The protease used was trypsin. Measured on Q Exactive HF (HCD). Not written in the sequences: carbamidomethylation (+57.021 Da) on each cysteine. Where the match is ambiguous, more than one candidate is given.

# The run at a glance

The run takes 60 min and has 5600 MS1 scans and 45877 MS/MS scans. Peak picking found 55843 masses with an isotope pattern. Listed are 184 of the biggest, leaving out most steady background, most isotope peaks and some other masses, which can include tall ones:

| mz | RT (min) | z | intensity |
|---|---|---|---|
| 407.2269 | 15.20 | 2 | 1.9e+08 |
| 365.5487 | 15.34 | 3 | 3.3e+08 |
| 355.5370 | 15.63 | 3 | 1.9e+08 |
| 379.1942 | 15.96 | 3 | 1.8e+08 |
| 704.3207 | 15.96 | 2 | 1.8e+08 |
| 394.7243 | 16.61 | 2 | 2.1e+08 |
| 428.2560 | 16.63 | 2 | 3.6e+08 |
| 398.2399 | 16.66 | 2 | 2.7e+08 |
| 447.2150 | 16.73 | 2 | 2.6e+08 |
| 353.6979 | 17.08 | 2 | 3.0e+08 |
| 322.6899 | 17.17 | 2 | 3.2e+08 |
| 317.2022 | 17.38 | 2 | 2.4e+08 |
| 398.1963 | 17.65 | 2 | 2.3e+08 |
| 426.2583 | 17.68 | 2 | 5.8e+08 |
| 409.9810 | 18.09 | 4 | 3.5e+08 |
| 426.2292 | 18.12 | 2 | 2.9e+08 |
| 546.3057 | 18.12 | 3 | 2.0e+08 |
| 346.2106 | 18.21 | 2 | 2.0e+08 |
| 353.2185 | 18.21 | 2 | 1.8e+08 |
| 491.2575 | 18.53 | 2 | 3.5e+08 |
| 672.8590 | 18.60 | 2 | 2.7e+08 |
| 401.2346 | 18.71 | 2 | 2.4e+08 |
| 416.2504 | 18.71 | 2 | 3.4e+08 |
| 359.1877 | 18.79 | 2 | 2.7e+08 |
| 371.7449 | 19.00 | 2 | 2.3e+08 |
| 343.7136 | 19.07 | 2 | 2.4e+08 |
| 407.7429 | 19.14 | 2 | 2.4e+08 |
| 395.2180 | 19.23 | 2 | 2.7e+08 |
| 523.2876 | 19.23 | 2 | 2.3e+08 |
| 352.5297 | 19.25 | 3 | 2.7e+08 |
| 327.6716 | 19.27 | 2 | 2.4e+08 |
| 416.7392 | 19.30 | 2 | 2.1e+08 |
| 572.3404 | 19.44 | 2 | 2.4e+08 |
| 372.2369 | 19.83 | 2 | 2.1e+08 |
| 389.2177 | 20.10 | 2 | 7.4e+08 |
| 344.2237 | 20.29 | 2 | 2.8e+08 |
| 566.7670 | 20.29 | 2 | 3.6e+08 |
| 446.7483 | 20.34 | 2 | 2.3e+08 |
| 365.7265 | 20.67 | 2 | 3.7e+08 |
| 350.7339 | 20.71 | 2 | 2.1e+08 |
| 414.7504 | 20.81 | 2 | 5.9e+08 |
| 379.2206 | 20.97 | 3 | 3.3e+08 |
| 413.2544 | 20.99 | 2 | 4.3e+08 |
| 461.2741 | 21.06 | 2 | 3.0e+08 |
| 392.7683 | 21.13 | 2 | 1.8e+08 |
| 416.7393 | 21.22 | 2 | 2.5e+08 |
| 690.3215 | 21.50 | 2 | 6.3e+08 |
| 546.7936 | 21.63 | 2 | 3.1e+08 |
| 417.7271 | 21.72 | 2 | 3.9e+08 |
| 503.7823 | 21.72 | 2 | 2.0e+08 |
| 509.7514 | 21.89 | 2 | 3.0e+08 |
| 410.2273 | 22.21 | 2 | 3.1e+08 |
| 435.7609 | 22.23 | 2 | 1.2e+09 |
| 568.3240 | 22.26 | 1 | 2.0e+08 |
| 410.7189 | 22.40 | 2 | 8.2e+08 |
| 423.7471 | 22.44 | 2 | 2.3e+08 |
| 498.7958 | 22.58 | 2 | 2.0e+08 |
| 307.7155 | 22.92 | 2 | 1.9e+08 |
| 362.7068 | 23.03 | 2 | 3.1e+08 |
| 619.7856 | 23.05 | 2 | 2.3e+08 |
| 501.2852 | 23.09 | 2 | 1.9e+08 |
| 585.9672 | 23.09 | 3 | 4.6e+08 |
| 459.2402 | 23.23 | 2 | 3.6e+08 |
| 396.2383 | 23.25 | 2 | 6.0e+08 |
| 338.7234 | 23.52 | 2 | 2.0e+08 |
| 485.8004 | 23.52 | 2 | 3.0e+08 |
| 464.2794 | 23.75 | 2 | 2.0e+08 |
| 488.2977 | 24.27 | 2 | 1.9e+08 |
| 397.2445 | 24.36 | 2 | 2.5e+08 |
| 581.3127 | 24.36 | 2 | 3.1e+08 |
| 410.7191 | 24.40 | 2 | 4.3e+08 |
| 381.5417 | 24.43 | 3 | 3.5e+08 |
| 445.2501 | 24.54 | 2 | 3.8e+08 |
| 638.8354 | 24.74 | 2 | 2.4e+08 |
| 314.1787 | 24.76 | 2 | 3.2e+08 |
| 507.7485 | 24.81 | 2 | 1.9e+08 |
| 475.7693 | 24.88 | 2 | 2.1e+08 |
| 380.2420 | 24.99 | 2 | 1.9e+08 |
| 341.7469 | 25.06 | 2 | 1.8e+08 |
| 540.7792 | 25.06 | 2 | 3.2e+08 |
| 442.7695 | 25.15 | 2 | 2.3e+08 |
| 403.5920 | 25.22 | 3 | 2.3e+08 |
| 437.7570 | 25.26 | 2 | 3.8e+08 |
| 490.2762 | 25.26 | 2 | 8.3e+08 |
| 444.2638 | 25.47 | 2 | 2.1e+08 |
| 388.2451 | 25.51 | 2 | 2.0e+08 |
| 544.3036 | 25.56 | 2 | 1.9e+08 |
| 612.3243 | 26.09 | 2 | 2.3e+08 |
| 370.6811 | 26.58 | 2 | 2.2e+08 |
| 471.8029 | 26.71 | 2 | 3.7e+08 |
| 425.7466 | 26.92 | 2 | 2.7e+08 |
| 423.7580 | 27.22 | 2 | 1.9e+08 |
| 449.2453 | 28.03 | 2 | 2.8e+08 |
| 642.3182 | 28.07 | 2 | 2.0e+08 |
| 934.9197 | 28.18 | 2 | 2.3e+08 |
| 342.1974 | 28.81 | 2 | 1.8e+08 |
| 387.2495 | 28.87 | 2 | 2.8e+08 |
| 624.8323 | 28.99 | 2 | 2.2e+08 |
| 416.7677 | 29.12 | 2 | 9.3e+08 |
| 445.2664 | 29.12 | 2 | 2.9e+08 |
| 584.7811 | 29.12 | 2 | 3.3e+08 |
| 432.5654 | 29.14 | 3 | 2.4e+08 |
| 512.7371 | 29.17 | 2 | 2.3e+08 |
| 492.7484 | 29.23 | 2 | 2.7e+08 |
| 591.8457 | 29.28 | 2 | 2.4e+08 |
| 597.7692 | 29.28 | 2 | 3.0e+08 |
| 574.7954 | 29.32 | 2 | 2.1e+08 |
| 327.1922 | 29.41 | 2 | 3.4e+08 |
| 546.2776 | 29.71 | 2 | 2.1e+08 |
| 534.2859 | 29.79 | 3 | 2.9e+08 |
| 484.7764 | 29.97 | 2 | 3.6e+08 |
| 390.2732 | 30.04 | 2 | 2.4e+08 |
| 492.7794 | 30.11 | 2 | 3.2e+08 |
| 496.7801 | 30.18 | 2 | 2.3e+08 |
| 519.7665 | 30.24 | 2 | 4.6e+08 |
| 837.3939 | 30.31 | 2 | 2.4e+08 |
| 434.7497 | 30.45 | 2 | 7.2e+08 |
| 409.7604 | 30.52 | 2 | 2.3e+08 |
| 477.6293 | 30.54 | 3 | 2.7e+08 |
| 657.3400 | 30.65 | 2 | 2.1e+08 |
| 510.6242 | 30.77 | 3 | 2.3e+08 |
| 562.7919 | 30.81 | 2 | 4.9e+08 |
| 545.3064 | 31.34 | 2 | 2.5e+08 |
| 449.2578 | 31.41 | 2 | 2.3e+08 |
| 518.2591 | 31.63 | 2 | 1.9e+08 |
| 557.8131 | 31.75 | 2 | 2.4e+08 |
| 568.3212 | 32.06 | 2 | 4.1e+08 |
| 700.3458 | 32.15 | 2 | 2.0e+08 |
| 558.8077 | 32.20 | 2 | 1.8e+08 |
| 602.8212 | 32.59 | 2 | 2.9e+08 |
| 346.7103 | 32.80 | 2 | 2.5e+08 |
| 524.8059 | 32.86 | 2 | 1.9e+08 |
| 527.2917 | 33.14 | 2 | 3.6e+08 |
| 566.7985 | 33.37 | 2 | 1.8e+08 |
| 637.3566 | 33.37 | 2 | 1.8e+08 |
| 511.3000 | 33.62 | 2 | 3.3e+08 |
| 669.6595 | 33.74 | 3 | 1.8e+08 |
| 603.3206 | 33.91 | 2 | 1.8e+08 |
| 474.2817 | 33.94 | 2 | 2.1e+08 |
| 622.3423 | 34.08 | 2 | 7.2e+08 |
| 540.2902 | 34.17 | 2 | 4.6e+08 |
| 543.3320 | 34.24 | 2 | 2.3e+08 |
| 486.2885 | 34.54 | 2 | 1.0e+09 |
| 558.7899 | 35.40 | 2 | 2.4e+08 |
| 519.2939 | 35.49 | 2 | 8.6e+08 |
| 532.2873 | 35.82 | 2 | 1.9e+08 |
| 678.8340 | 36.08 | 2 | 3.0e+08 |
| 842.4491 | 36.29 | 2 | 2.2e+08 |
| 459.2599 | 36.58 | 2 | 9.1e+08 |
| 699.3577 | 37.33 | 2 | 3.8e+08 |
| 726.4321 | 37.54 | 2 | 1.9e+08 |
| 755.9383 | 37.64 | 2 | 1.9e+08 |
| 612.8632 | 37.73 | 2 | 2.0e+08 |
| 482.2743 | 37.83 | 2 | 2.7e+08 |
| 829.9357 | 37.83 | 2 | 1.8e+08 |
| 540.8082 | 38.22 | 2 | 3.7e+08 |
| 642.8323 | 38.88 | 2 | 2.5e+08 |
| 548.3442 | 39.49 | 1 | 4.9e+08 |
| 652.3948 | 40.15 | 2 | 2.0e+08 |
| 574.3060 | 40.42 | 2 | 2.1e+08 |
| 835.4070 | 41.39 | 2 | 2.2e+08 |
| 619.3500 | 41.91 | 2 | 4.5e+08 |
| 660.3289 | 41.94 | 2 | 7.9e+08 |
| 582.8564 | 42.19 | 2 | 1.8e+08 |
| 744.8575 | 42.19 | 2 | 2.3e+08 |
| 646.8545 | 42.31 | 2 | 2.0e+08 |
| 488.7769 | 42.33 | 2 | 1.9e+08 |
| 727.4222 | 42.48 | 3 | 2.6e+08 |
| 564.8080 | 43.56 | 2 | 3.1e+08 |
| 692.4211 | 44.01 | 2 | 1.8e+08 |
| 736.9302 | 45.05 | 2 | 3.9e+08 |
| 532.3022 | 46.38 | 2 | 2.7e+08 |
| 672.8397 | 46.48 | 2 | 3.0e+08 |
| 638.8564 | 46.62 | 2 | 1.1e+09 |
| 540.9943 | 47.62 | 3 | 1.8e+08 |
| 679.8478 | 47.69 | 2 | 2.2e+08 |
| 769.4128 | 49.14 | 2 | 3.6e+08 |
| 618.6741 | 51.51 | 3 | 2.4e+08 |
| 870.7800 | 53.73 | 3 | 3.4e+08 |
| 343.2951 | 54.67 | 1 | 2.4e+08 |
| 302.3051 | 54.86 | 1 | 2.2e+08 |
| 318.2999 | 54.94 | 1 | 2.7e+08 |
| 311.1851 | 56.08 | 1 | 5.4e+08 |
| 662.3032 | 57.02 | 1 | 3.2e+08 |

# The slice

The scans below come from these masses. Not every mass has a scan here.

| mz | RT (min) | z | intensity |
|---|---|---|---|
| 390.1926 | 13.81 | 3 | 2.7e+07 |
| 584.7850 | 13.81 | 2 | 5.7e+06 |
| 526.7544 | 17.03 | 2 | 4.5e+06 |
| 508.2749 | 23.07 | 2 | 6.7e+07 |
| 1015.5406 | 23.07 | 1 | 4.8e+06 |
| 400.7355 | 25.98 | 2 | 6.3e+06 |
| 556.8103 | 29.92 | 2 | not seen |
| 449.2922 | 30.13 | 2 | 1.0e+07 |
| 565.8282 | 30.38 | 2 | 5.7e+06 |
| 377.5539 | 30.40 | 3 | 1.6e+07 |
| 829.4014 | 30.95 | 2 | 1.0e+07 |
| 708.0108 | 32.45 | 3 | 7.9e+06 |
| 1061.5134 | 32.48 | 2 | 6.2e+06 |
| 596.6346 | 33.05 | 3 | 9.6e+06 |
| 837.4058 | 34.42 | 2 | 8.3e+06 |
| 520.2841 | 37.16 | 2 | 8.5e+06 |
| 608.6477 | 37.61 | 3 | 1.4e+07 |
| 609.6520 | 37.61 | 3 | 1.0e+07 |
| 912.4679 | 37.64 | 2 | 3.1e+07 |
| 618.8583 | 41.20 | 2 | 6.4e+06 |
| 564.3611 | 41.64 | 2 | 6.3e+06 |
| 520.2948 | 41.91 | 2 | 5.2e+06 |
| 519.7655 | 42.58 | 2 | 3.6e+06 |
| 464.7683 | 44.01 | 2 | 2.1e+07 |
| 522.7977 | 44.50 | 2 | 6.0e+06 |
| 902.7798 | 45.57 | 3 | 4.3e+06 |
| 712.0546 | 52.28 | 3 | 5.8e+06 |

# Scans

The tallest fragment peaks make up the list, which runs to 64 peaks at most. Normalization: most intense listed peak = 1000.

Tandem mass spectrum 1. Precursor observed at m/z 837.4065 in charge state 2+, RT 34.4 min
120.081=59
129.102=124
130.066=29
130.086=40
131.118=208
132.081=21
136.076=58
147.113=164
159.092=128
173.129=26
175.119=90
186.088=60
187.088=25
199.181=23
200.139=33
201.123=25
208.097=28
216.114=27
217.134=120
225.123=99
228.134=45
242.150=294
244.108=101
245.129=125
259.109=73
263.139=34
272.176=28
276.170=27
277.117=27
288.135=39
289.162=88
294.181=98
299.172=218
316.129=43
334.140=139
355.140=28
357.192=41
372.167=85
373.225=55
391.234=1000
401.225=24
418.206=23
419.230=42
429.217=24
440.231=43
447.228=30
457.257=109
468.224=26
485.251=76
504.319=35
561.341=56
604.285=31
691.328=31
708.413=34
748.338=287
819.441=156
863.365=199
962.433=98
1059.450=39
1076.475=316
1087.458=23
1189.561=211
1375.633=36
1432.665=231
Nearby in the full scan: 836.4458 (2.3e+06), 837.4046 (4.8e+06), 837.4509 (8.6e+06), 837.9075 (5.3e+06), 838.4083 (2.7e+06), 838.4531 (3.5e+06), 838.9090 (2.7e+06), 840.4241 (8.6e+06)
Matched peaks: 175.12 = y1 +R, 289.16 = y2 +N, 418.21 = y3 +E, 604.29 = y4 +W, 748.34 = y6 +GS, 863.37 = y7 +D, 962.43 = y8 +V, 1076.48 = y9 +N, 1189.56 = y10 +I, 1375.63 = y11 +W, 1432.67 = y12 +G, 242.15 = b2 +IQ, 299.17 = b3 +G, 485.25 = b4 +W, 1059.45 = y9-NH3, 225.12 = b2-NH3, 468.22 = b4-NH3, 457.26 = a4, 186.09 = int. QG, 200.14 = int. IN-CO, 216.11 = int. GW-CO, 228.13 = int. IN, 244.11 = int. GW, 288.14 = int. WE-CO, 316.13 = int. WE, 357.19 = int. GWI, 372.17 = int. QGW, 159.09 = imm(W)
Rank 1: IQGWINVDGSWENR
Match probability: 99%
Alternative assignments: none

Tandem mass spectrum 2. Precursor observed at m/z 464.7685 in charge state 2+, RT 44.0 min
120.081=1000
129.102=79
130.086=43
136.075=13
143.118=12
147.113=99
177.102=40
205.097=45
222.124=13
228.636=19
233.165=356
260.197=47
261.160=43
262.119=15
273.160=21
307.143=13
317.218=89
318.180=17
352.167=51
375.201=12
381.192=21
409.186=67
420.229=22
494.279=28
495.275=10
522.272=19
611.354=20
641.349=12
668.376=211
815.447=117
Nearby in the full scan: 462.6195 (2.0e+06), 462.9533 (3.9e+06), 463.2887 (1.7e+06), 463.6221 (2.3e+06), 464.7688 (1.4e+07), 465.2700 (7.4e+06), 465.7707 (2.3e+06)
Matched peaks: 147.11 = y1 +K, 260.20 = y2 +I, 317.22 = y3 +G, 611.35 = y5 +FF, 668.38 = y6 +G, 815.45 = y7 +F, 261.16 = b2 +LF, 318.18 = b3 +G, 129.10 = y1-H2O, 130.09 = y1-NH3, 233.17 = a2, 177.10 = int. FG-CO, 205.10 = int. FG, 352.17 = int. FGF, 409.19 = int. GFFG, 120.08 = imm(F)
Rank 1: LFGFFGIK
Match probability: 99%
Alternative assignments: none

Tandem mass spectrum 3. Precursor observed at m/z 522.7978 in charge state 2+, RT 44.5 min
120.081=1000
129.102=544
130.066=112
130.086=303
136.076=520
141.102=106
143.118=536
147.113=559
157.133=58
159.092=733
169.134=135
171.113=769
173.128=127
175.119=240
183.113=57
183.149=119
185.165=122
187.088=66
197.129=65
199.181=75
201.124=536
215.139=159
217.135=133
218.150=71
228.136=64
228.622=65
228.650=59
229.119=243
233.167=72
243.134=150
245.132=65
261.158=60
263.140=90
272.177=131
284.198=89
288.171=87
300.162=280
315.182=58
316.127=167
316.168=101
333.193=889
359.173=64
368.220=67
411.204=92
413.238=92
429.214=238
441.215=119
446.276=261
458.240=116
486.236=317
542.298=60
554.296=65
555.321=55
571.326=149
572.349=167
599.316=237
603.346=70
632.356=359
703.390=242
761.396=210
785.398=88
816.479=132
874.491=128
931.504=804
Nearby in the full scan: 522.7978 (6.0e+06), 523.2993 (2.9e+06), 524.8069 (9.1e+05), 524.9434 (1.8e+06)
Matched peaks: 147.11 = y1 +K, 333.19 = y2 +W, 446.28 = y3 +L, 632.36 = y4 +W, 761.40 = y5 +E, 874.49 = y6 +L, 931.50 = y7 +G, 171.11 = b2 +IG, 284.20 = b3 +L, 413.24 = b4 +E, 599.32 = b5 +W, 129.10 = y1-H2O, 130.09 = y1-NH3, 315.18 = y2-H2O, 316.17 = y2-NH3, 143.12 = a2, 571.33 = a5, 215.14 = int. LE-CO, 243.13 = int. LE, 316.13 = int. EW, 411.20 = int. LEW-H2O, 429.21 = int. LEW, 486.24 = int. GLEW, 542.30 = int. LEWL, 159.09 = imm(W)
Rank 1: IGLEWLWK
Match probability: 99%
Alternative assignments: none

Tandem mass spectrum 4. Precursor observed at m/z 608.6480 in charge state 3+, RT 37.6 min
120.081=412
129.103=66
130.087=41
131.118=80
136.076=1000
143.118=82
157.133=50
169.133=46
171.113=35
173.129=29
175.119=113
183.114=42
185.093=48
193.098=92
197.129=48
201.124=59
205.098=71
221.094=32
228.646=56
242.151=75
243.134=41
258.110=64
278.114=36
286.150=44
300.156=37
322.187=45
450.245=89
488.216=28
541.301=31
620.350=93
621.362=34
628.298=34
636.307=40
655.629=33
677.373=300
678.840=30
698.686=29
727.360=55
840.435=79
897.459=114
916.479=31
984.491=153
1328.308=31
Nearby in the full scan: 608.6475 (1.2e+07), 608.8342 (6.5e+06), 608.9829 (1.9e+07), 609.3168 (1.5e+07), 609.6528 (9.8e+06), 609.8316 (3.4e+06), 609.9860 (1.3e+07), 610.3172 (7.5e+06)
Matched peaks: 175.12 = y1 +R, 450.25 = y3 +FQ, 620.35 = y5 +GI, 677.37 = y6 +G, 897.46 = y8 +GY, 242.15 = b2 +IQ, 541.30 = b5 +EAV, 727.36 = b7 +DA, 840.44 = b8 +L, 984.49 = b10 +SG, 286.15 = y2-NH3, 143.12 = int. AV-CO, 171.11 = int. AV, 173.13 = int. LS-CO, 183.11 = int. LS-H2O, 193.10 = int. GY-CO, 201.12 = int. LS, 221.09 = int. GY, 258.11 = int. QE, 278.11 = int. GYG, 300.16 = int. EAV, 120.08 = imm(F), 136.08 = imm(Y)
Rank 1: IQEAVDALSGYGGIFQR
Match probability: 99%
Alternative assignments: none

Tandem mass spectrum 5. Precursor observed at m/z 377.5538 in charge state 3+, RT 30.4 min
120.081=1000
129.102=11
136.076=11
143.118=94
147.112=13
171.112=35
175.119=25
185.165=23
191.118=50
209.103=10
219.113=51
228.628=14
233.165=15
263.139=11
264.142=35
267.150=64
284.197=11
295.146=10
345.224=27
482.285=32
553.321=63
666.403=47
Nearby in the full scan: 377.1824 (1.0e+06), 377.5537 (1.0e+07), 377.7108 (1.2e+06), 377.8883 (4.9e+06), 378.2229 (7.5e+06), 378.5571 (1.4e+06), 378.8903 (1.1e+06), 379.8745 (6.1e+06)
Matched peaks: 175.12 = y1 +R, 345.22 = y3 +GL, 482.29 = y4 +H, 553.32 = y5 +A, 666.40 = y6 +I, 295.15 = b2 +FF, 267.15 = a2, 143.12 = int. AV-CO, 171.11 = int. AV, 191.12 = int. FA-CO, 209.10 = int. AH, 219.11 = int. FA, 284.20 = int. AVI, 120.08 = imm(F)
Rank 1: FFAVIAHGLR
Match probability: 99%
Alternative assignments: none

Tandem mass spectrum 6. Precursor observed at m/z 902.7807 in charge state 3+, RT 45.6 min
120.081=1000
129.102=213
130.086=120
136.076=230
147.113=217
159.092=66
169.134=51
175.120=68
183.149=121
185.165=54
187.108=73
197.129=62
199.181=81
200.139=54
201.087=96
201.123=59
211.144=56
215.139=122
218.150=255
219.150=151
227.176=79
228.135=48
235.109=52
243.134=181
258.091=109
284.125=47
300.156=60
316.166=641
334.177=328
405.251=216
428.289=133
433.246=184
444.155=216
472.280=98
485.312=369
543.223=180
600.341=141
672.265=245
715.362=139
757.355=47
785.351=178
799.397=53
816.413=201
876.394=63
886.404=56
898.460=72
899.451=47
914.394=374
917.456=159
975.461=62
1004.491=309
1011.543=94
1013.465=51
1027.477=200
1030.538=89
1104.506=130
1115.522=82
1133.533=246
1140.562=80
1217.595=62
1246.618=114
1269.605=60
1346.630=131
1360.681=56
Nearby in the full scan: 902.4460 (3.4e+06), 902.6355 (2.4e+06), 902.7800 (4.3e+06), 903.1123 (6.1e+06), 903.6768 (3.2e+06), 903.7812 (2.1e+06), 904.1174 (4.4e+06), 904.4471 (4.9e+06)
Matched peaks: 147.11 = y1 +K, 218.15 = y2 +A, 428.29 = y4 +PI, 485.31 = y5 +G, 600.34 = y6 +D, 715.36 = y7 +D, 816.41 = y8 +T, 917.46 = y9 +T, 1004.49 = y10 +S, 1133.53 = y11 +E, 1246.62 = y12 +L, 187.11 = b2 +VS, 334.18 = b3 +F, 433.25 = b4 +V, 876.39 = b8, 975.46 = b9 +V, 1104.51 = b10 +E, 1217.60 = b11 +L, 1346.63 = b12 +E, 129.10 = y1-H2O, 130.09 = y1-NH3, 200.14 = y2-H2O, 201.12 = y2-NH3, 899.45 = y9-H2O, 1115.52 = y11-H2O, 316.17 = b3-H2O, 405.25 = a4, 169.13 = int. VP-CO, 183.15 = int. PI-CO, 197.13 = int. VP, 199.18 = int. LL-CO, 211.14 = int. PI, 215.14 = int. EL-CO, 227.18 = int. LL, 235.11 = int. SF, 243.13 = int. EL, 258.09 = int. PC, 444.16 = int. PCGE, 543.22 = int. PCGEV, 672.27 = int. PCGEVE, 120.08 = imm(F)
Rank 1: VSFVPCGEVELELLESTTDDGPIAK via the M+1 peak
Match probability: 99%
Alternative assignments: none

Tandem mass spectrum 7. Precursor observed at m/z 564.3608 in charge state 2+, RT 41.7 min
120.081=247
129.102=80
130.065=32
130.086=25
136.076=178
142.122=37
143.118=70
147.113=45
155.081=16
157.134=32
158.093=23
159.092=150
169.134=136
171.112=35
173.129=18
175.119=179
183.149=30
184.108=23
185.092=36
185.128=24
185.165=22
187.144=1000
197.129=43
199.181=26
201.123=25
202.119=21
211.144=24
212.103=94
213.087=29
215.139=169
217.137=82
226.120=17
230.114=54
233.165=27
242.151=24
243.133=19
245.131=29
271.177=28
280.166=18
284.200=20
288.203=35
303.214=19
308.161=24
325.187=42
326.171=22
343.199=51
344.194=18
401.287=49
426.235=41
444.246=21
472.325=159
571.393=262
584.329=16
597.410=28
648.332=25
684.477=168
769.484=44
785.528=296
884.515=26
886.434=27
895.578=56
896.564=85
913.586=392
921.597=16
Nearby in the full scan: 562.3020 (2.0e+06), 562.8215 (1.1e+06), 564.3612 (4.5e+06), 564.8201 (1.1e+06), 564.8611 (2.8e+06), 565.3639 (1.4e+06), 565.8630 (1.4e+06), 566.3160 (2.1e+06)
Matched peaks: 175.12 = y1 +R, 288.20 = y2 +L, 401.29 = y3 +L, 472.33 = y4 +A, 571.39 = y5 +V, 684.48 = y6 +I, 785.53 = y7 +T, 913.59 = y8 +Q, 215.14 = b2 +TI, 343.20 = b3 +Q, 444.25 = b4 +T, 158.09 = y1-NH3, 271.18 = y2-NH3, 895.58 = y8-H2O, 896.56 = y8-NH3, 197.13 = b2-H2O, 325.19 = b3-H2O, 326.17 = b3-NH3, 426.24 = b4-H2O, 187.14 = a2, 143.12 = int. VA-CO, 157.13 = int. AL-CO, 171.11 = int. VA, 185.13 = int. AL, 202.12 = int. QT-CO, 212.10 = int. QT-H2O, 230.11 = int. QT, 242.15 = int. IQ, 284.20 = int. IVA
Rank 1: TIQTIVALLR
Match probability: 99%
Alternative assignments: none

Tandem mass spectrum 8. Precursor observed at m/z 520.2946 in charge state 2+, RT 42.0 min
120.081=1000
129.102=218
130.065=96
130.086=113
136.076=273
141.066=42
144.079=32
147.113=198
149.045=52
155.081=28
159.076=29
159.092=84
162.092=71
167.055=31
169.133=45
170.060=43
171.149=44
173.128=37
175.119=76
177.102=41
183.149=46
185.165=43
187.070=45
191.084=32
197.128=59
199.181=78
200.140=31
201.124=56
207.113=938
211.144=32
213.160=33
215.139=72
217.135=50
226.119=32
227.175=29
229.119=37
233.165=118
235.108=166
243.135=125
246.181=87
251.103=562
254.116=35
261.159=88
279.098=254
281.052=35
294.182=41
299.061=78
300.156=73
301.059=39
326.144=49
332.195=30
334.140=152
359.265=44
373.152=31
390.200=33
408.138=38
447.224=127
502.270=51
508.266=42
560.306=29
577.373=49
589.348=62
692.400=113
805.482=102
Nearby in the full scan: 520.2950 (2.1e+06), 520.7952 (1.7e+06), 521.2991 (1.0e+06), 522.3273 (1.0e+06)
Matched peaks: 147.11 = y1 +K, 246.18 = y2 +V, 359.27 = y3 +L, 577.37 = y5 +AF, 692.40 = y6 +D, 805.48 = y7 +I, 235.11 = b2 +SF, 129.10 = y1-H2O, 130.09 = y1-NH3, 207.11 = a2, 159.08 = int. DA-CO, 185.17 = int. LV-CO, 187.07 = int. DA, 201.12 = int. ID-CO, 213.16 = int. LV, 229.12 = int. ID, 233.17 = int. FI-CO, 261.16 = int. FI, 300.16 = int. IDA, 332.20 = int. AFL, 334.14 = int. DAF, 447.22 = int. FIDA, 120.08 = imm(F)
Rank 1: SFIDAFLVK
Match probability: 99%
Alternative assignments: none

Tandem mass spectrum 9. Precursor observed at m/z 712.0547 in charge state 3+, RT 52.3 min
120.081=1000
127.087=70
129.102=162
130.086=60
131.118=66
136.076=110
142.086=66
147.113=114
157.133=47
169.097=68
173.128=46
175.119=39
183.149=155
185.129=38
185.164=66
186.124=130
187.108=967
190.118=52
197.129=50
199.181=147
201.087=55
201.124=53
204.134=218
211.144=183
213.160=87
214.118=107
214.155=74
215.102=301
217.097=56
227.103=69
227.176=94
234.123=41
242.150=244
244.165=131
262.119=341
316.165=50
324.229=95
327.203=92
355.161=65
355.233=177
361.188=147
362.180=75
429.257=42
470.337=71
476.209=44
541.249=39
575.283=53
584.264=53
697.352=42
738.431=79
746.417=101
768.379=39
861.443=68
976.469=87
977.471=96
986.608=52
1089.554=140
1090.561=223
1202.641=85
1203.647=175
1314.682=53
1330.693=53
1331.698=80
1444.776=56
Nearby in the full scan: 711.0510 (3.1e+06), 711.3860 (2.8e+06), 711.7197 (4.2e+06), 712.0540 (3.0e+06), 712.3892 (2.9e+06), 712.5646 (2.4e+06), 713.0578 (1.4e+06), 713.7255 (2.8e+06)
Matched peaks: 147.11 = y1 +K, 204.13 = y2 +G, 746.42 = y7, 861.44 = y8 +D, 976.47 = y9 +D, 1089.55 = y10 +L, 1202.64 = y11 +I, 1330.69 = y12 +Q, 215.10 = b2 +DV, 476.21 = b4 +FN, 575.28 = b5 +V, 129.10 = y1-H2O, 130.09 = y1-NH3, 186.12 = y2-H2O, 187.11 = a2, 185.16 = int. VL-CO, 199.18 = int. LL-CO, 213.16 = int. VL, 214.12 = int. NV, 214.16 = int. LQ-CO, 227.18 = int. LL, 234.12 = int. FN-CO, 242.15 = int. LQ, 262.12 = int. FN, 327.20 = int. NVL, 355.23 = int. LLQ, 361.19 = int. VFN, 120.08 = imm(F), 977.47 = y9 isotope, 1090.56 = y10 isotope, 1203.65 = y11 isotope, 1331.70 = y12 isotope
Rank 1: DVFNVLLQILDDGRLTDGK via the M+3 peak
Match probability: 99%
Alternative assignments: none

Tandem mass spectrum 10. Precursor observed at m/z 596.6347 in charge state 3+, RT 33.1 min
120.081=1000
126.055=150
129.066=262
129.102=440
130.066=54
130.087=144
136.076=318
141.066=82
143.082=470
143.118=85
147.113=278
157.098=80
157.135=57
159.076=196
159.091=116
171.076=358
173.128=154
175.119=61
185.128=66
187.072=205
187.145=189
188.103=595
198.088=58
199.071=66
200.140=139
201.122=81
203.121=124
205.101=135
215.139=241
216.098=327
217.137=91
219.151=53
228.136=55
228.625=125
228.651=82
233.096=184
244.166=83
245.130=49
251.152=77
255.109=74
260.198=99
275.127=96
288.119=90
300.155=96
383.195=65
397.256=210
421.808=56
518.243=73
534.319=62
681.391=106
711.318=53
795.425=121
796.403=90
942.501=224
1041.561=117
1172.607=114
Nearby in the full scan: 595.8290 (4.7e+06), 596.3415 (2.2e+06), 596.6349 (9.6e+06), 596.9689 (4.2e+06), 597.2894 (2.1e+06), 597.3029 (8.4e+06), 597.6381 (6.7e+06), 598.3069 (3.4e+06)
Matched peaks: 147.11 = y1 +K, 260.20 = y2 +L, 397.26 = y3 +H, 534.32 = y4 +H, 681.39 = y5 +F, 795.43 = y6 +N, 942.50 = y7 +F, 1041.56 = y8 +V, 1172.61 = y9 +M, 216.10 = b2 +NT, 129.10 = y1-H2O, 130.09 = y1-NH3, 198.09 = b2-H2O, 199.07 = b2-NH3, 255.11 = b3-H2O, 188.10 = a2, 288.12 = int. TGE, 300.16 = int. GEL, 120.08 = imm(F)
Rank 1: NTGELTMVFNFHHLK
Match probability: 99%
Alternative assignments: none

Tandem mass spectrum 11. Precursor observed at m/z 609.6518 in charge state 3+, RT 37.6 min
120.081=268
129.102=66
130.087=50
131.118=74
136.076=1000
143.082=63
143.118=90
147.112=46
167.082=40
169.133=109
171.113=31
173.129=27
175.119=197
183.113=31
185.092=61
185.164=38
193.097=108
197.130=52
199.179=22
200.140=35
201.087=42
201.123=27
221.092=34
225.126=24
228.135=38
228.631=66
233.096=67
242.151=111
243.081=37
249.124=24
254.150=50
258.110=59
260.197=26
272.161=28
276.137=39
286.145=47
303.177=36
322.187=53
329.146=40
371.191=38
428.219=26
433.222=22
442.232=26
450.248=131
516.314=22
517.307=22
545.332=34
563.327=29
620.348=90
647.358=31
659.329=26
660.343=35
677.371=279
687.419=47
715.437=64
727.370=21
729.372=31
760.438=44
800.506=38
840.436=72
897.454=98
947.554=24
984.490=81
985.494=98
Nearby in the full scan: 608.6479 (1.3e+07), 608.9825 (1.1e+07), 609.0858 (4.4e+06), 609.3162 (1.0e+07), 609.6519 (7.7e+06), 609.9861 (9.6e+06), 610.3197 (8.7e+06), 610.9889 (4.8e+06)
Matched peaks: 175.12 = y1 +R, 303.18 = y2 +Q, 450.25 = y3 +F, 563.33 = y4 +I, 620.35 = y5 +G, 677.37 = y6 +G, 897.45 = y8 +GY, 242.15 = b2 +IQ, 371.19 = b3 +E, 442.23 = b4 +A, 727.37 = b7 +VDA, 840.44 = b8 +L, 984.49 = b10 +SG, 286.15 = y2-NH3, 433.22 = y3-NH3, 660.34 = y6-NH3, 225.13 = b2-NH3, 143.12 = int. AV-CO, 171.11 = int. AV, 173.13 = int. LS-CO, 183.11 = int. LS-H2O, 193.10 = int. GY-CO, 201.09 = int. EA, 201.12 = int. LS, 221.09 = int. GY, 228.14 = int. GGI, 254.15 = int. ALS-H2O, 258.11 = int. QE, 272.16 = int. ALS, 329.15 = int. QEA, 120.08 = imm(F), 136.08 = imm(Y), 985.49 = b10 isotope
Rank 1: IQEAVDALSGYGGIFQR via the M+3 peak
Match probability: 99%
Alternative assignments: none

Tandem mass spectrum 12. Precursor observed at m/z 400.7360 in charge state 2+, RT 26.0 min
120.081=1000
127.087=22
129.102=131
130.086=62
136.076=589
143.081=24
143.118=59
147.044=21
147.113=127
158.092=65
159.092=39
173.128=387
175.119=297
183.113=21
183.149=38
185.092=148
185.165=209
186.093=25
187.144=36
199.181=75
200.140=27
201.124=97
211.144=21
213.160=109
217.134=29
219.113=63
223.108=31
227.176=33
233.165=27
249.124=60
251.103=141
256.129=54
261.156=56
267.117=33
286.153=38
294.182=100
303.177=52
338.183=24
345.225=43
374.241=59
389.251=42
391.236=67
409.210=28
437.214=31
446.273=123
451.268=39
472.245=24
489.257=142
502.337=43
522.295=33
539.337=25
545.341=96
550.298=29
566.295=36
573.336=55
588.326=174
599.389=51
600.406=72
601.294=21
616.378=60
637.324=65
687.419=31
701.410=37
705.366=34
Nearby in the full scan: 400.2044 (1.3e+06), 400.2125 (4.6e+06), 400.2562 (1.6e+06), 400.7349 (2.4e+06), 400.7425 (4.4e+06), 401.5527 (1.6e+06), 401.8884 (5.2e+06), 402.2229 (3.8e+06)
Matched peaks: 175.12 = y1 +R, 345.23 = y3 +GL, 446.27 = y4 +T, 545.34 = y5 +V, 616.38 = y6 +A, 687.42 = y7 +A, 185.09 = b2 +(ac)-AA, 256.13 = b3 +A, 158.09 = y1-NH3
Rank 1: (ac)-AAAVTGLR
Match probability: 99%
Alternative assignments: none

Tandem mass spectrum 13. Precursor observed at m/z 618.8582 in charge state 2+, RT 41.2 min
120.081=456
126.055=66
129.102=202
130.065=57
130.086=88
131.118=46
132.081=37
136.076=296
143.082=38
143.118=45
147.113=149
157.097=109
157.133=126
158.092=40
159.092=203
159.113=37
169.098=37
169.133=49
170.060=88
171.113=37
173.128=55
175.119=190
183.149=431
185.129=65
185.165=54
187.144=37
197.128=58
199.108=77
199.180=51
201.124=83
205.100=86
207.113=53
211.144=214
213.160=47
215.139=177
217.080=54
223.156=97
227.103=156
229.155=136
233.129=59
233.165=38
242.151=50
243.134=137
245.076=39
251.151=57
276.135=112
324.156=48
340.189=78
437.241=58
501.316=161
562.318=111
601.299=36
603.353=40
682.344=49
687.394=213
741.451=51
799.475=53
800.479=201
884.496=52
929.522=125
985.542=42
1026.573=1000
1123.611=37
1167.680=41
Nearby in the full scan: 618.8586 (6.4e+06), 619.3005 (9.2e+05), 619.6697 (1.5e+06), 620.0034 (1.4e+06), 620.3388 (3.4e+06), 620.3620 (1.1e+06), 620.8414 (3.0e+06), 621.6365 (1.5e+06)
Matched peaks: 175.12 = y1 +R, 501.32 = y5, 687.39 = y6 +W, 800.48 = y7 +L, 929.52 = y8 +E, 1026.57 = y9 +P, 562.32 = y10++ +P, 211.14 = b2 +LP, 437.24 = b4 +PE, 158.09 = y1-NH3, 183.15 = a2, 129.10 = int. GV-CO, 143.12 = int. LG-CO, 157.10 = int. GV, 171.11 = int. LG, 185.17 = int. VL-CO, 199.11 = int. PE-CO, 213.16 = int. VL, 215.14 = int. EL-CO, 227.10 = int. PE, 243.13 = int. EL, 324.16 = int. PPE, 340.19 = int. PEL, 159.09 = imm(W)
Rank 1: LPPELWGVLGR
Match probability: 99%
Alternative assignments: none

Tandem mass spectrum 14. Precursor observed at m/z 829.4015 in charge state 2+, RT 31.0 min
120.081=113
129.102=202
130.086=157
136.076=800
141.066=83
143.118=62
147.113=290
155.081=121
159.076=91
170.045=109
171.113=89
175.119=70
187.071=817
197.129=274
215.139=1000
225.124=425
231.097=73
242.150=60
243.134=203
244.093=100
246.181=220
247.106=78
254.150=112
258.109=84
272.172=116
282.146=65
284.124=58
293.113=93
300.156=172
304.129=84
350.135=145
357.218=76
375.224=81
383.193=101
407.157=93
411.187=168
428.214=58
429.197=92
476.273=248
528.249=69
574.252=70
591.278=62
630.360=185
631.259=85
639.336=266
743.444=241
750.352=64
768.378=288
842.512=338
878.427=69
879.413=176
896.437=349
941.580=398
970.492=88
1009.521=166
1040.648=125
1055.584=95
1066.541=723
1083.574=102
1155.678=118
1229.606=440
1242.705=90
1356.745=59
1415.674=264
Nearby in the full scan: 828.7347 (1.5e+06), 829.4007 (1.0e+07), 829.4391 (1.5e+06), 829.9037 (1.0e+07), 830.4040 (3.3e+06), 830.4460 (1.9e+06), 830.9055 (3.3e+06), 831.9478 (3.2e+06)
Matched peaks: 147.11 = y1 +K, 246.18 = y2 +V, 375.22 = y3 +E, 476.27 = y4 +T, 639.34 = y5 +Y, 768.38 = y6 +E, 896.44 = y7 +Q, 1009.52 = y8 +L, 1066.54 = y9 +G, 1229.61 = y10 +Y, 1415.67 = y12 +GE, 243.13 = b2 +EL, 300.16 = b3 +G, 429.20 = b4 +E, 129.10 = y1-H2O, 130.09 = y1-NH3, 878.43 = y7-H2O, 879.41 = y7-NH3, 225.12 = b2-H2O, 282.15 = b3-H2O, 411.19 = b4-H2O, 574.25 = b5-H2O, 215.14 = a2, 143.12 = int. LG-CO, 159.08 = int. GE-CO, 171.11 = int. LG, 187.07 = int. GE, 231.10 = int. TE, 242.15 = int. LQ, 258.11 = int. QE, 293.11 = int. EY, 350.14 = int. GEY, 407.16 = int. GEYG, 428.21 = int. GLQE, 136.08 = imm(Y)
Rank 1: ELGEYGLQEYTEVK
Match probability: 99%
Alternative assignments: none
Looks chimeric with: ATENSDVVVITSGIPR (2+, m/z 829.44): 175.12 = y1, 272.17 = y2, 630.36 = y6, 743.44 = y7, 842.51 = y8, 941.58 = y9, 1040.65 = y10, 1155.68 = y11, 1242.71 = y12, 1356.75 = y13

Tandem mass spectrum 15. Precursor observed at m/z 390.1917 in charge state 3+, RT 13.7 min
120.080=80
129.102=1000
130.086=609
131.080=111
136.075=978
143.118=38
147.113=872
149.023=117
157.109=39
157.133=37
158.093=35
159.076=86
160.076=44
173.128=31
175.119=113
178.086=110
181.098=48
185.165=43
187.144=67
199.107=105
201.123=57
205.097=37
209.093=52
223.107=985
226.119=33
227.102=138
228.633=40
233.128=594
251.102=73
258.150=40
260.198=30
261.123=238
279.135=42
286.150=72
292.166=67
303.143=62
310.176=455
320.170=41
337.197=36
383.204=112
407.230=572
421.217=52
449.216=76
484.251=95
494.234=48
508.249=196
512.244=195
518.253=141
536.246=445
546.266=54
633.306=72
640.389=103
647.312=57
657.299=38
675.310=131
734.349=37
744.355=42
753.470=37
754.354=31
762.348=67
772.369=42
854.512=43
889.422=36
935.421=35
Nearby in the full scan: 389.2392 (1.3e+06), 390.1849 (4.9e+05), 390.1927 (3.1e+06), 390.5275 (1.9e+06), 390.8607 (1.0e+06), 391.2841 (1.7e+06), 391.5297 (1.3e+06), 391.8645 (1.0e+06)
Matched peaks: 147.11 = y1 +K, 310.18 = y2 +Y, 407.23 = y3 +P, 251.10 = b2 +SY, 536.25 = b4 +RE, 633.31 = b5 +P, 762.35 = b6 +E, 129.10 = y1-H2O, 130.09 = y1-NH3, 292.17 = y2-H2O, 518.25 = y4-H2O, 744.36 = y6-H2O, 223.11 = a2, 508.25 = a4, 734.35 = a6, 199.11 = int. EP-CO, 209.09 = int. EP-H2O, 227.10 = int. EP, 233.13 = int. PY-CO, 261.12 = int. PY, 286.15 = int. RE, 320.17 = int. YR, 383.20 = int. REP, 449.22 = int. YRE, 512.24 = int. REPE, 546.27 = int. YREP, 136.08 = imm(Y)
Rank 1: SYREPEPYK
Match probability: 98%
Alternative assignments: none

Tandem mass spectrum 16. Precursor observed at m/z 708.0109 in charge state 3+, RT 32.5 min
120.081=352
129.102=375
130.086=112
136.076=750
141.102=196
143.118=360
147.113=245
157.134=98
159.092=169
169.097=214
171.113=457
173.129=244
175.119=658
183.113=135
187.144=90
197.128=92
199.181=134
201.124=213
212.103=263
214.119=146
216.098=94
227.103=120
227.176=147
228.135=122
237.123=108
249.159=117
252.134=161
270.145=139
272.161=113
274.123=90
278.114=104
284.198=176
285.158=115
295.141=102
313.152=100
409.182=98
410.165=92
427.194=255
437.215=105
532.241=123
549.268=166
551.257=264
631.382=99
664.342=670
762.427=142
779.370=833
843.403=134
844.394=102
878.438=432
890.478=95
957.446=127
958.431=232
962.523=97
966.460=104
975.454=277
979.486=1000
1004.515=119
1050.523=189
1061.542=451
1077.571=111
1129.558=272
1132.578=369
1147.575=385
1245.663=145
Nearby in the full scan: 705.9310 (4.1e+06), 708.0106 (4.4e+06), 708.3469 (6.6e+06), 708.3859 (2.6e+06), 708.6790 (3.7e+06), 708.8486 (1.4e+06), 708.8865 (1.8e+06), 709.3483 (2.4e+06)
Matched peaks: 175.12 = y1 +R, 437.22 = y3 +FD, 551.26 = y4 +N, 664.34 = y5 +L, 779.37 = y6 +D, 878.44 = y7 +V, 979.49 = y8 +T, 1050.52 = y9 +A, 1147.58 = y10 +P, 171.11 = b2 +IG, 272.16 = b3 +T, 549.27 = b5 +YN, 975.45 = b9, 1129.56 = y10-H2O, 532.24 = b5-NH3, 843.40 = b8-H2O, 957.45 = b9-H2O, 958.43 = b9-NH3, 143.12 = a2, 141.10 = int. PA-CO, 169.10 = int. PA, 173.13 = int. TV-CO, 183.11 = int. TV-H2O, 201.12 = int. TV, 212.10 = int. NP, 216.10 = int. NT, 228.14 = int. LN, 252.13 = int. PAT-H2O, 270.15 = int. PAT, 278.11 = int. YN, 295.14 = int. PNT-H2O, 313.15 = int. PNT, 427.19 = int. NPNT, 120.08 = imm(F), 136.08 = imm(Y)
Rank 1: IGTYNPNTNPATVDLNFDR
Match probability: 99%
Alternative assignments: none

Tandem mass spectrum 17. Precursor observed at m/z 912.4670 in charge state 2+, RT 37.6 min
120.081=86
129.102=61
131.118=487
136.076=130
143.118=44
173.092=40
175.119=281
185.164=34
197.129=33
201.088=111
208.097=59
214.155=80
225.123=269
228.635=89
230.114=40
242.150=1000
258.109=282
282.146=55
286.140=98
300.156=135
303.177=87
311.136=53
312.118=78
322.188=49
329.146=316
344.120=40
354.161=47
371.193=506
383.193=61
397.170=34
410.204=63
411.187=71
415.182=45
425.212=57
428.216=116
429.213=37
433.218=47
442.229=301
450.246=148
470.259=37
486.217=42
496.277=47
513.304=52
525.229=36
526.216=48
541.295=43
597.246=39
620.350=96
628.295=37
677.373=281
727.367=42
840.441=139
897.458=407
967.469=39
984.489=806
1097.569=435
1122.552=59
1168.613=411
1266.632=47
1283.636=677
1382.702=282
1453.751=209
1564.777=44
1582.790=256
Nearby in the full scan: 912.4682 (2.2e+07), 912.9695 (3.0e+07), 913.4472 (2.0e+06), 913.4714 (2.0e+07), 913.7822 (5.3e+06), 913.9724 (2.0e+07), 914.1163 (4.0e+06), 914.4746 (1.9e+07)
Same neutral mass as scan 4, in a different charge state and at about the same time. Shared peaks include scan 4's b7, b8, b10, y1, y3, y5, y6 and y8.
Matched peaks: 175.12 = y1 +R, 303.18 = y2 +Q, 450.25 = y3 +F, 620.35 = y5 +GI, 677.37 = y6 +G, 897.46 = y8 +GY, 1097.57 = y10 +LS, 1168.61 = y11 +A, 1283.64 = y12 +D, 1382.70 = y13 +V, 1453.75 = y14 +A, 1582.79 = y15 +E, 242.15 = b2 +IQ, 371.19 = b3 +E, 442.23 = b4 +A, 541.30 = b5 +V, 727.37 = b7 +DA, 840.44 = b8 +L, 984.49 = b10 +SG, 433.22 = y3-NH3, 1564.78 = y15-H2O, 225.12 = b2-NH3, 967.47 = b10-NH3, 214.16 = a2, 513.30 = a5, 173.09 = int. EA-CO, 201.09 = int. EA, 230.11 = int. QE-CO, 258.11 = int. QE, 282.15 = int. EAV-H2O, 286.14 = int. AVD, 300.16 = int. EAV, 311.14 = int. QEA-H2O, 329.15 = int. QEA, 415.18 = int. EAVD, 428.22 = int. QEAV, 120.08 = imm(F), 136.08 = imm(Y)
Rank 1: IQEAVDALSGYGGIFQR
Match probability: 99%
Alternative assignments: none

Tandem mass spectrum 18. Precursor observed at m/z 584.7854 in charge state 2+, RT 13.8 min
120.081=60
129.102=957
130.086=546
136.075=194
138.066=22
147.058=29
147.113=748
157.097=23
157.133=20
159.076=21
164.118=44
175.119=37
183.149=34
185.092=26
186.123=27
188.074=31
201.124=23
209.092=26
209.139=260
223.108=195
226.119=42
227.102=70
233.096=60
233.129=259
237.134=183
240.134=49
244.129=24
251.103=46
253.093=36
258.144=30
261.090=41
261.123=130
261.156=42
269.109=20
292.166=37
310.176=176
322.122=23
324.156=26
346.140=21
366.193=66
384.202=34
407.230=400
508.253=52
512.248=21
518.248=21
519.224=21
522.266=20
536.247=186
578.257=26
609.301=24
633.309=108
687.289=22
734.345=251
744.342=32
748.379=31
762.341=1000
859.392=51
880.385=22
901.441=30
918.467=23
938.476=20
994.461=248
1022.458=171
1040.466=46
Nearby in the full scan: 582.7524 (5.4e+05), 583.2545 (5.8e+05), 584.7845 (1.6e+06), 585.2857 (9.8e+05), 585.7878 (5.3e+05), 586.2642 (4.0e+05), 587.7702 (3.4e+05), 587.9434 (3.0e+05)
The same neutral mass as scan 15, in a different charge state and at about the same time. Shared peaks include scan 15's b2, b4, b6, y1, y2 and y3.
Matched peaks: 147.11 = y1 +K, 310.18 = y2 +Y, 407.23 = y3 +P, 918.47 = y7, 251.10 = b2 +SY, 536.25 = b4 +RE, 762.34 = b6 +PE, 859.39 = b7 +P, 1022.46 = b8 +Y, 129.10 = y1-H2O, 130.09 = y1-NH3, 292.17 = y2-H2O, 901.44 = y7-NH3, 519.22 = b4-NH3, 223.11 = a2, 508.25 = a4, 734.35 = a6, 994.46 = a8, 209.09 = int. EP-H2O, 227.10 = int. EP, 233.13 = int. PY-CO, 261.12 = int. PY, 324.16 = int. PEP, 512.25 = int. REPE, 136.08 = imm(Y)
Rank 1: SYREPEPYK
Match probability: 99%
Alternative assignments: none

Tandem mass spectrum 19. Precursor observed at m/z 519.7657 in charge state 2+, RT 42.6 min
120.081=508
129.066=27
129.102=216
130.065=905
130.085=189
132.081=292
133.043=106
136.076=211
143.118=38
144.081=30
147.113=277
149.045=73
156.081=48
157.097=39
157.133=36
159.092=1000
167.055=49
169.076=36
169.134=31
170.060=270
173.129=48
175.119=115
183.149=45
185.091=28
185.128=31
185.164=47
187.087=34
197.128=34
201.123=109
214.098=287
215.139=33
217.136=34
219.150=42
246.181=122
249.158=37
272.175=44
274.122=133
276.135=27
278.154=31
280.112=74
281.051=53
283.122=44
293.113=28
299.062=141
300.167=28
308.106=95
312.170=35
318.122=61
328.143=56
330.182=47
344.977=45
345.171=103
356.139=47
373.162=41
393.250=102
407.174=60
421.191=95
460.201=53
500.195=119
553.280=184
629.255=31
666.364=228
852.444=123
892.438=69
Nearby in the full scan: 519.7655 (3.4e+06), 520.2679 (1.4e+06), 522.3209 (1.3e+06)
Matched peaks: 147.11 = y1 +K, 246.18 = y2 +V, 393.25 = y3 +F, 553.28 = y4 +C, 666.36 = y5 +I, 852.44 = y6 +W, 373.16 = b2 +WW, 129.10 = y1-H2O, 130.09 = y1-NH3, 345.17 = a2, 407.17 = int. CFV, 421.19 = int. ICF, 460.20 = int. WIC, 120.08 = imm(F), 133.04 = imm(C(cam)), 159.09 = imm(W)
Rank 1: WWICFVK
Match probability: 99%
Alternative assignments: none

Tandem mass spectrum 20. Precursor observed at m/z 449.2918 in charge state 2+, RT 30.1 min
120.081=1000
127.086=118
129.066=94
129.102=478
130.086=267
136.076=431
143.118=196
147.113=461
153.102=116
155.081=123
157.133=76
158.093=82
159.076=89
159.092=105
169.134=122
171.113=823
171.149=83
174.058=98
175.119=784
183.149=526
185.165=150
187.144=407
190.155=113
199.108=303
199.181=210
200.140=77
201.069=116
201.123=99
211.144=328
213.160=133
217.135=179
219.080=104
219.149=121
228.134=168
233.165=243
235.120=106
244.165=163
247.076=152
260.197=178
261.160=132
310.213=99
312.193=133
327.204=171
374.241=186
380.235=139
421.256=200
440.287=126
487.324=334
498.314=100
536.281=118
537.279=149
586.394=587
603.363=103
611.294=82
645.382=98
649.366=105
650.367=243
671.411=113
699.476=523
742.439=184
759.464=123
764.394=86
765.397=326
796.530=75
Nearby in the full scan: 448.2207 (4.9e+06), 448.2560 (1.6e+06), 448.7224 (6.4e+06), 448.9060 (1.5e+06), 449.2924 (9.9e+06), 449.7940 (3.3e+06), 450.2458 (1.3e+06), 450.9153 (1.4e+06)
Matched peaks: 147.11 = y1 +K, 260.20 = y2 +L, 374.24 = y3 +N, 487.32 = y4 +L, 244.17 = y4++, 586.39 = y5 +V, 699.48 = y6 +L, 796.53 = y7 +P, 199.11 = b2 +TP, 312.19 = b3 +L, 129.10 = y1-H2O, 130.09 = y1-NH3, 171.11 = a2, 440.29 = prec-H2O++, 310.21 = int. PLV, 327.20 = int. VLN
Rank 1: TPLVLNLK
Match probability: 99%
Alternative assignments: none

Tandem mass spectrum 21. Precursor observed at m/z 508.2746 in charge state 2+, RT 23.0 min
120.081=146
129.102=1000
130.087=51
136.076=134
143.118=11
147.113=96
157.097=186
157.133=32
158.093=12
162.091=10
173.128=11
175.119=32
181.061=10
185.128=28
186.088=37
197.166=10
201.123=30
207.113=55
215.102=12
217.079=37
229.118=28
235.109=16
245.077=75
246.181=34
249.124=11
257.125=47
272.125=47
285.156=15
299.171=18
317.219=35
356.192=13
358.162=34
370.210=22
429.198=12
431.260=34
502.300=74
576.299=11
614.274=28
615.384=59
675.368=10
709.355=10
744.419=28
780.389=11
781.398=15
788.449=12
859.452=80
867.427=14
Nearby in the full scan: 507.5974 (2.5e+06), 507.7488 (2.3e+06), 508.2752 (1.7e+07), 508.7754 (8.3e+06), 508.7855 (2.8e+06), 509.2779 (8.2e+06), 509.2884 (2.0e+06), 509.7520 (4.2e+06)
Matched peaks: 147.11 = y1 +K, 246.18 = y2 +V, 317.22 = y3 +A, 431.26 = y4 +N, 502.30 = y5 +A, 615.38 = y6 +L, 744.42 = y7 +E, 859.45 = y8 +D, 157.10 = b2 +GV, 272.13 = b3 +D, 130.09 = y1-NH3, 129.10 = a2, 157.13 = int. LA-CO, 158.09 = int. AN-CO, 185.13 = int. LA, 186.09 = int. AN, 215.10 = int. VD, 245.08 = int. DE, 257.13 = int. ANA, 285.16 = int. NAV, 299.17 = int. LAN, 356.19 = int. ANAV, 358.16 = int. DEL, 370.21 = int. LANA, 429.20 = int. DELA
Rank 1: GVDELANAVK
Match probability: 99%
Alternative assignments: none

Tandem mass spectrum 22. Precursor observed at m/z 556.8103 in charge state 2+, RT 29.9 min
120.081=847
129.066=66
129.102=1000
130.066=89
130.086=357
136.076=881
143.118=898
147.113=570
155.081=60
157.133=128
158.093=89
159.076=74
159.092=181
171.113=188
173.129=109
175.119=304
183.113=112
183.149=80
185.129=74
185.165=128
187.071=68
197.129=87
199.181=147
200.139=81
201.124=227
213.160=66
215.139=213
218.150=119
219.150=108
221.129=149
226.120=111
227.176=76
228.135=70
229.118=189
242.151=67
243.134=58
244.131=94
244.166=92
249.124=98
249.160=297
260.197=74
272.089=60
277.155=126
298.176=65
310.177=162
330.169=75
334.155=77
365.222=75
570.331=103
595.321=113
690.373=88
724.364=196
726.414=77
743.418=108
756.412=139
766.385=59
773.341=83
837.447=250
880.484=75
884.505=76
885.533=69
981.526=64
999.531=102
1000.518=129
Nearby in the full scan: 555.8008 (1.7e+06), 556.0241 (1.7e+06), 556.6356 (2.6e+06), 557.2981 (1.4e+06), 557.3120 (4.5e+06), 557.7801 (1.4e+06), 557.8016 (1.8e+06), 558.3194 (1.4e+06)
Matched peaks: none made
Rank 1: unassigned

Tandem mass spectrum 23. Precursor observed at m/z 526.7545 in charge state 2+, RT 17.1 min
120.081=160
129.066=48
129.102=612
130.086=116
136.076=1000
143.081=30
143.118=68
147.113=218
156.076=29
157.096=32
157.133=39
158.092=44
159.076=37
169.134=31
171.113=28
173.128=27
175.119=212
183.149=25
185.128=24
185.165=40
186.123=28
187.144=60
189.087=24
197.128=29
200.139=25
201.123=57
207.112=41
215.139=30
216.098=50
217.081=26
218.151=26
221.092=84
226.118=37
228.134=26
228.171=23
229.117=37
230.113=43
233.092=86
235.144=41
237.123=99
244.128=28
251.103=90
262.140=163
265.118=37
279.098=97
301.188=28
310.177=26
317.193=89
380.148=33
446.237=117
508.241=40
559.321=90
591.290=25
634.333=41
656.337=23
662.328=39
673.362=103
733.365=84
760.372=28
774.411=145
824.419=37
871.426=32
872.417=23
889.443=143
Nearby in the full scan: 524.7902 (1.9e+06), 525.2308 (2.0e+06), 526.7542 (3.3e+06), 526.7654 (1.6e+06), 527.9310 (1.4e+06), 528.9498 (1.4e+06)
Matched peaks: 175.12 = y1 +R, 317.19 = y3 +AA, 446.24 = y4 +E, 559.32 = y5 +L, 673.36 = y6 +N, 774.41 = y7 +T, 889.44 = y8 +D, 279.10 = b2 +YD, 380.15 = b3 +T, 158.09 = y1-NH3, 656.34 = y6-NH3, 871.43 = y8-H2O, 872.42 = y8-NH3, 251.10 = a2, 143.08 = int. AA, 189.09 = int. DT-CO, 200.14 = int. NL-CO, 216.10 = int. TN, 217.08 = int. DT, 228.13 = int. NL, 136.08 = imm(Y)
Rank 1: YDTNLEAAR
Match probability: 99%
Alternative assignments: none

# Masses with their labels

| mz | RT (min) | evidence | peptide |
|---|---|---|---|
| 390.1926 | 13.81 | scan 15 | SYREPEPYK |
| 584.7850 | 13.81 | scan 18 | SYREPEPYK |
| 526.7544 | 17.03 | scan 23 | YDTNLEAAR |
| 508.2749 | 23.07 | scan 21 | GVDELANAVK |
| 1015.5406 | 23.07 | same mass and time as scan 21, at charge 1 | GVDELANAVK |
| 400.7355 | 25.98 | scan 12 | (ac)-AAAVTGLR |
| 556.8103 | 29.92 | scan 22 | unknown |
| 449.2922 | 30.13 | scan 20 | TPLVLNLK |
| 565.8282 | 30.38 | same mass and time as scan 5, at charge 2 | FFAVIAHGLR |
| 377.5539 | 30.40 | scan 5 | FFAVIAHGLR |
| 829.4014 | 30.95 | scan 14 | ELGEYGLQEYTEVK |
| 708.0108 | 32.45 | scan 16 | IGTYNPNTNPATVDLNFDR |
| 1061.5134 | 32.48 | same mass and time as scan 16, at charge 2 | IGTYNPNTNPATVDLNFDR |
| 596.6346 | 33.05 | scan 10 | NTGELTMVFNFHHLK |
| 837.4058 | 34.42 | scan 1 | IQGWINVDGSWENR |
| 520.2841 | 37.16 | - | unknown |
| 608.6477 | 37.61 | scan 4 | IQEAVDALSGYGGIFQR |
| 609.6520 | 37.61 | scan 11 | IQEAVDALSGYGGIFQR via the M+3 peak |
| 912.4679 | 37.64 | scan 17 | IQEAVDALSGYGGIFQR |
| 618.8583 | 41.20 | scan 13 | LPPELWGVLGR |
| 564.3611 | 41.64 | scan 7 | TIQTIVALLR |
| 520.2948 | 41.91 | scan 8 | SFIDAFLVK |
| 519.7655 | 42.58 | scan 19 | WWICFVK |
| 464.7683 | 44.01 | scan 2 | LFGFFGIK |
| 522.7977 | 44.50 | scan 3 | IGLEWLWK |
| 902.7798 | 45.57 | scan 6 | VSFVPCGEVELELLESTTDDGPIAK via the M+1 peak |
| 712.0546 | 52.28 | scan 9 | DVFNVLLQILDDGRLTDGK via the M+3 peak |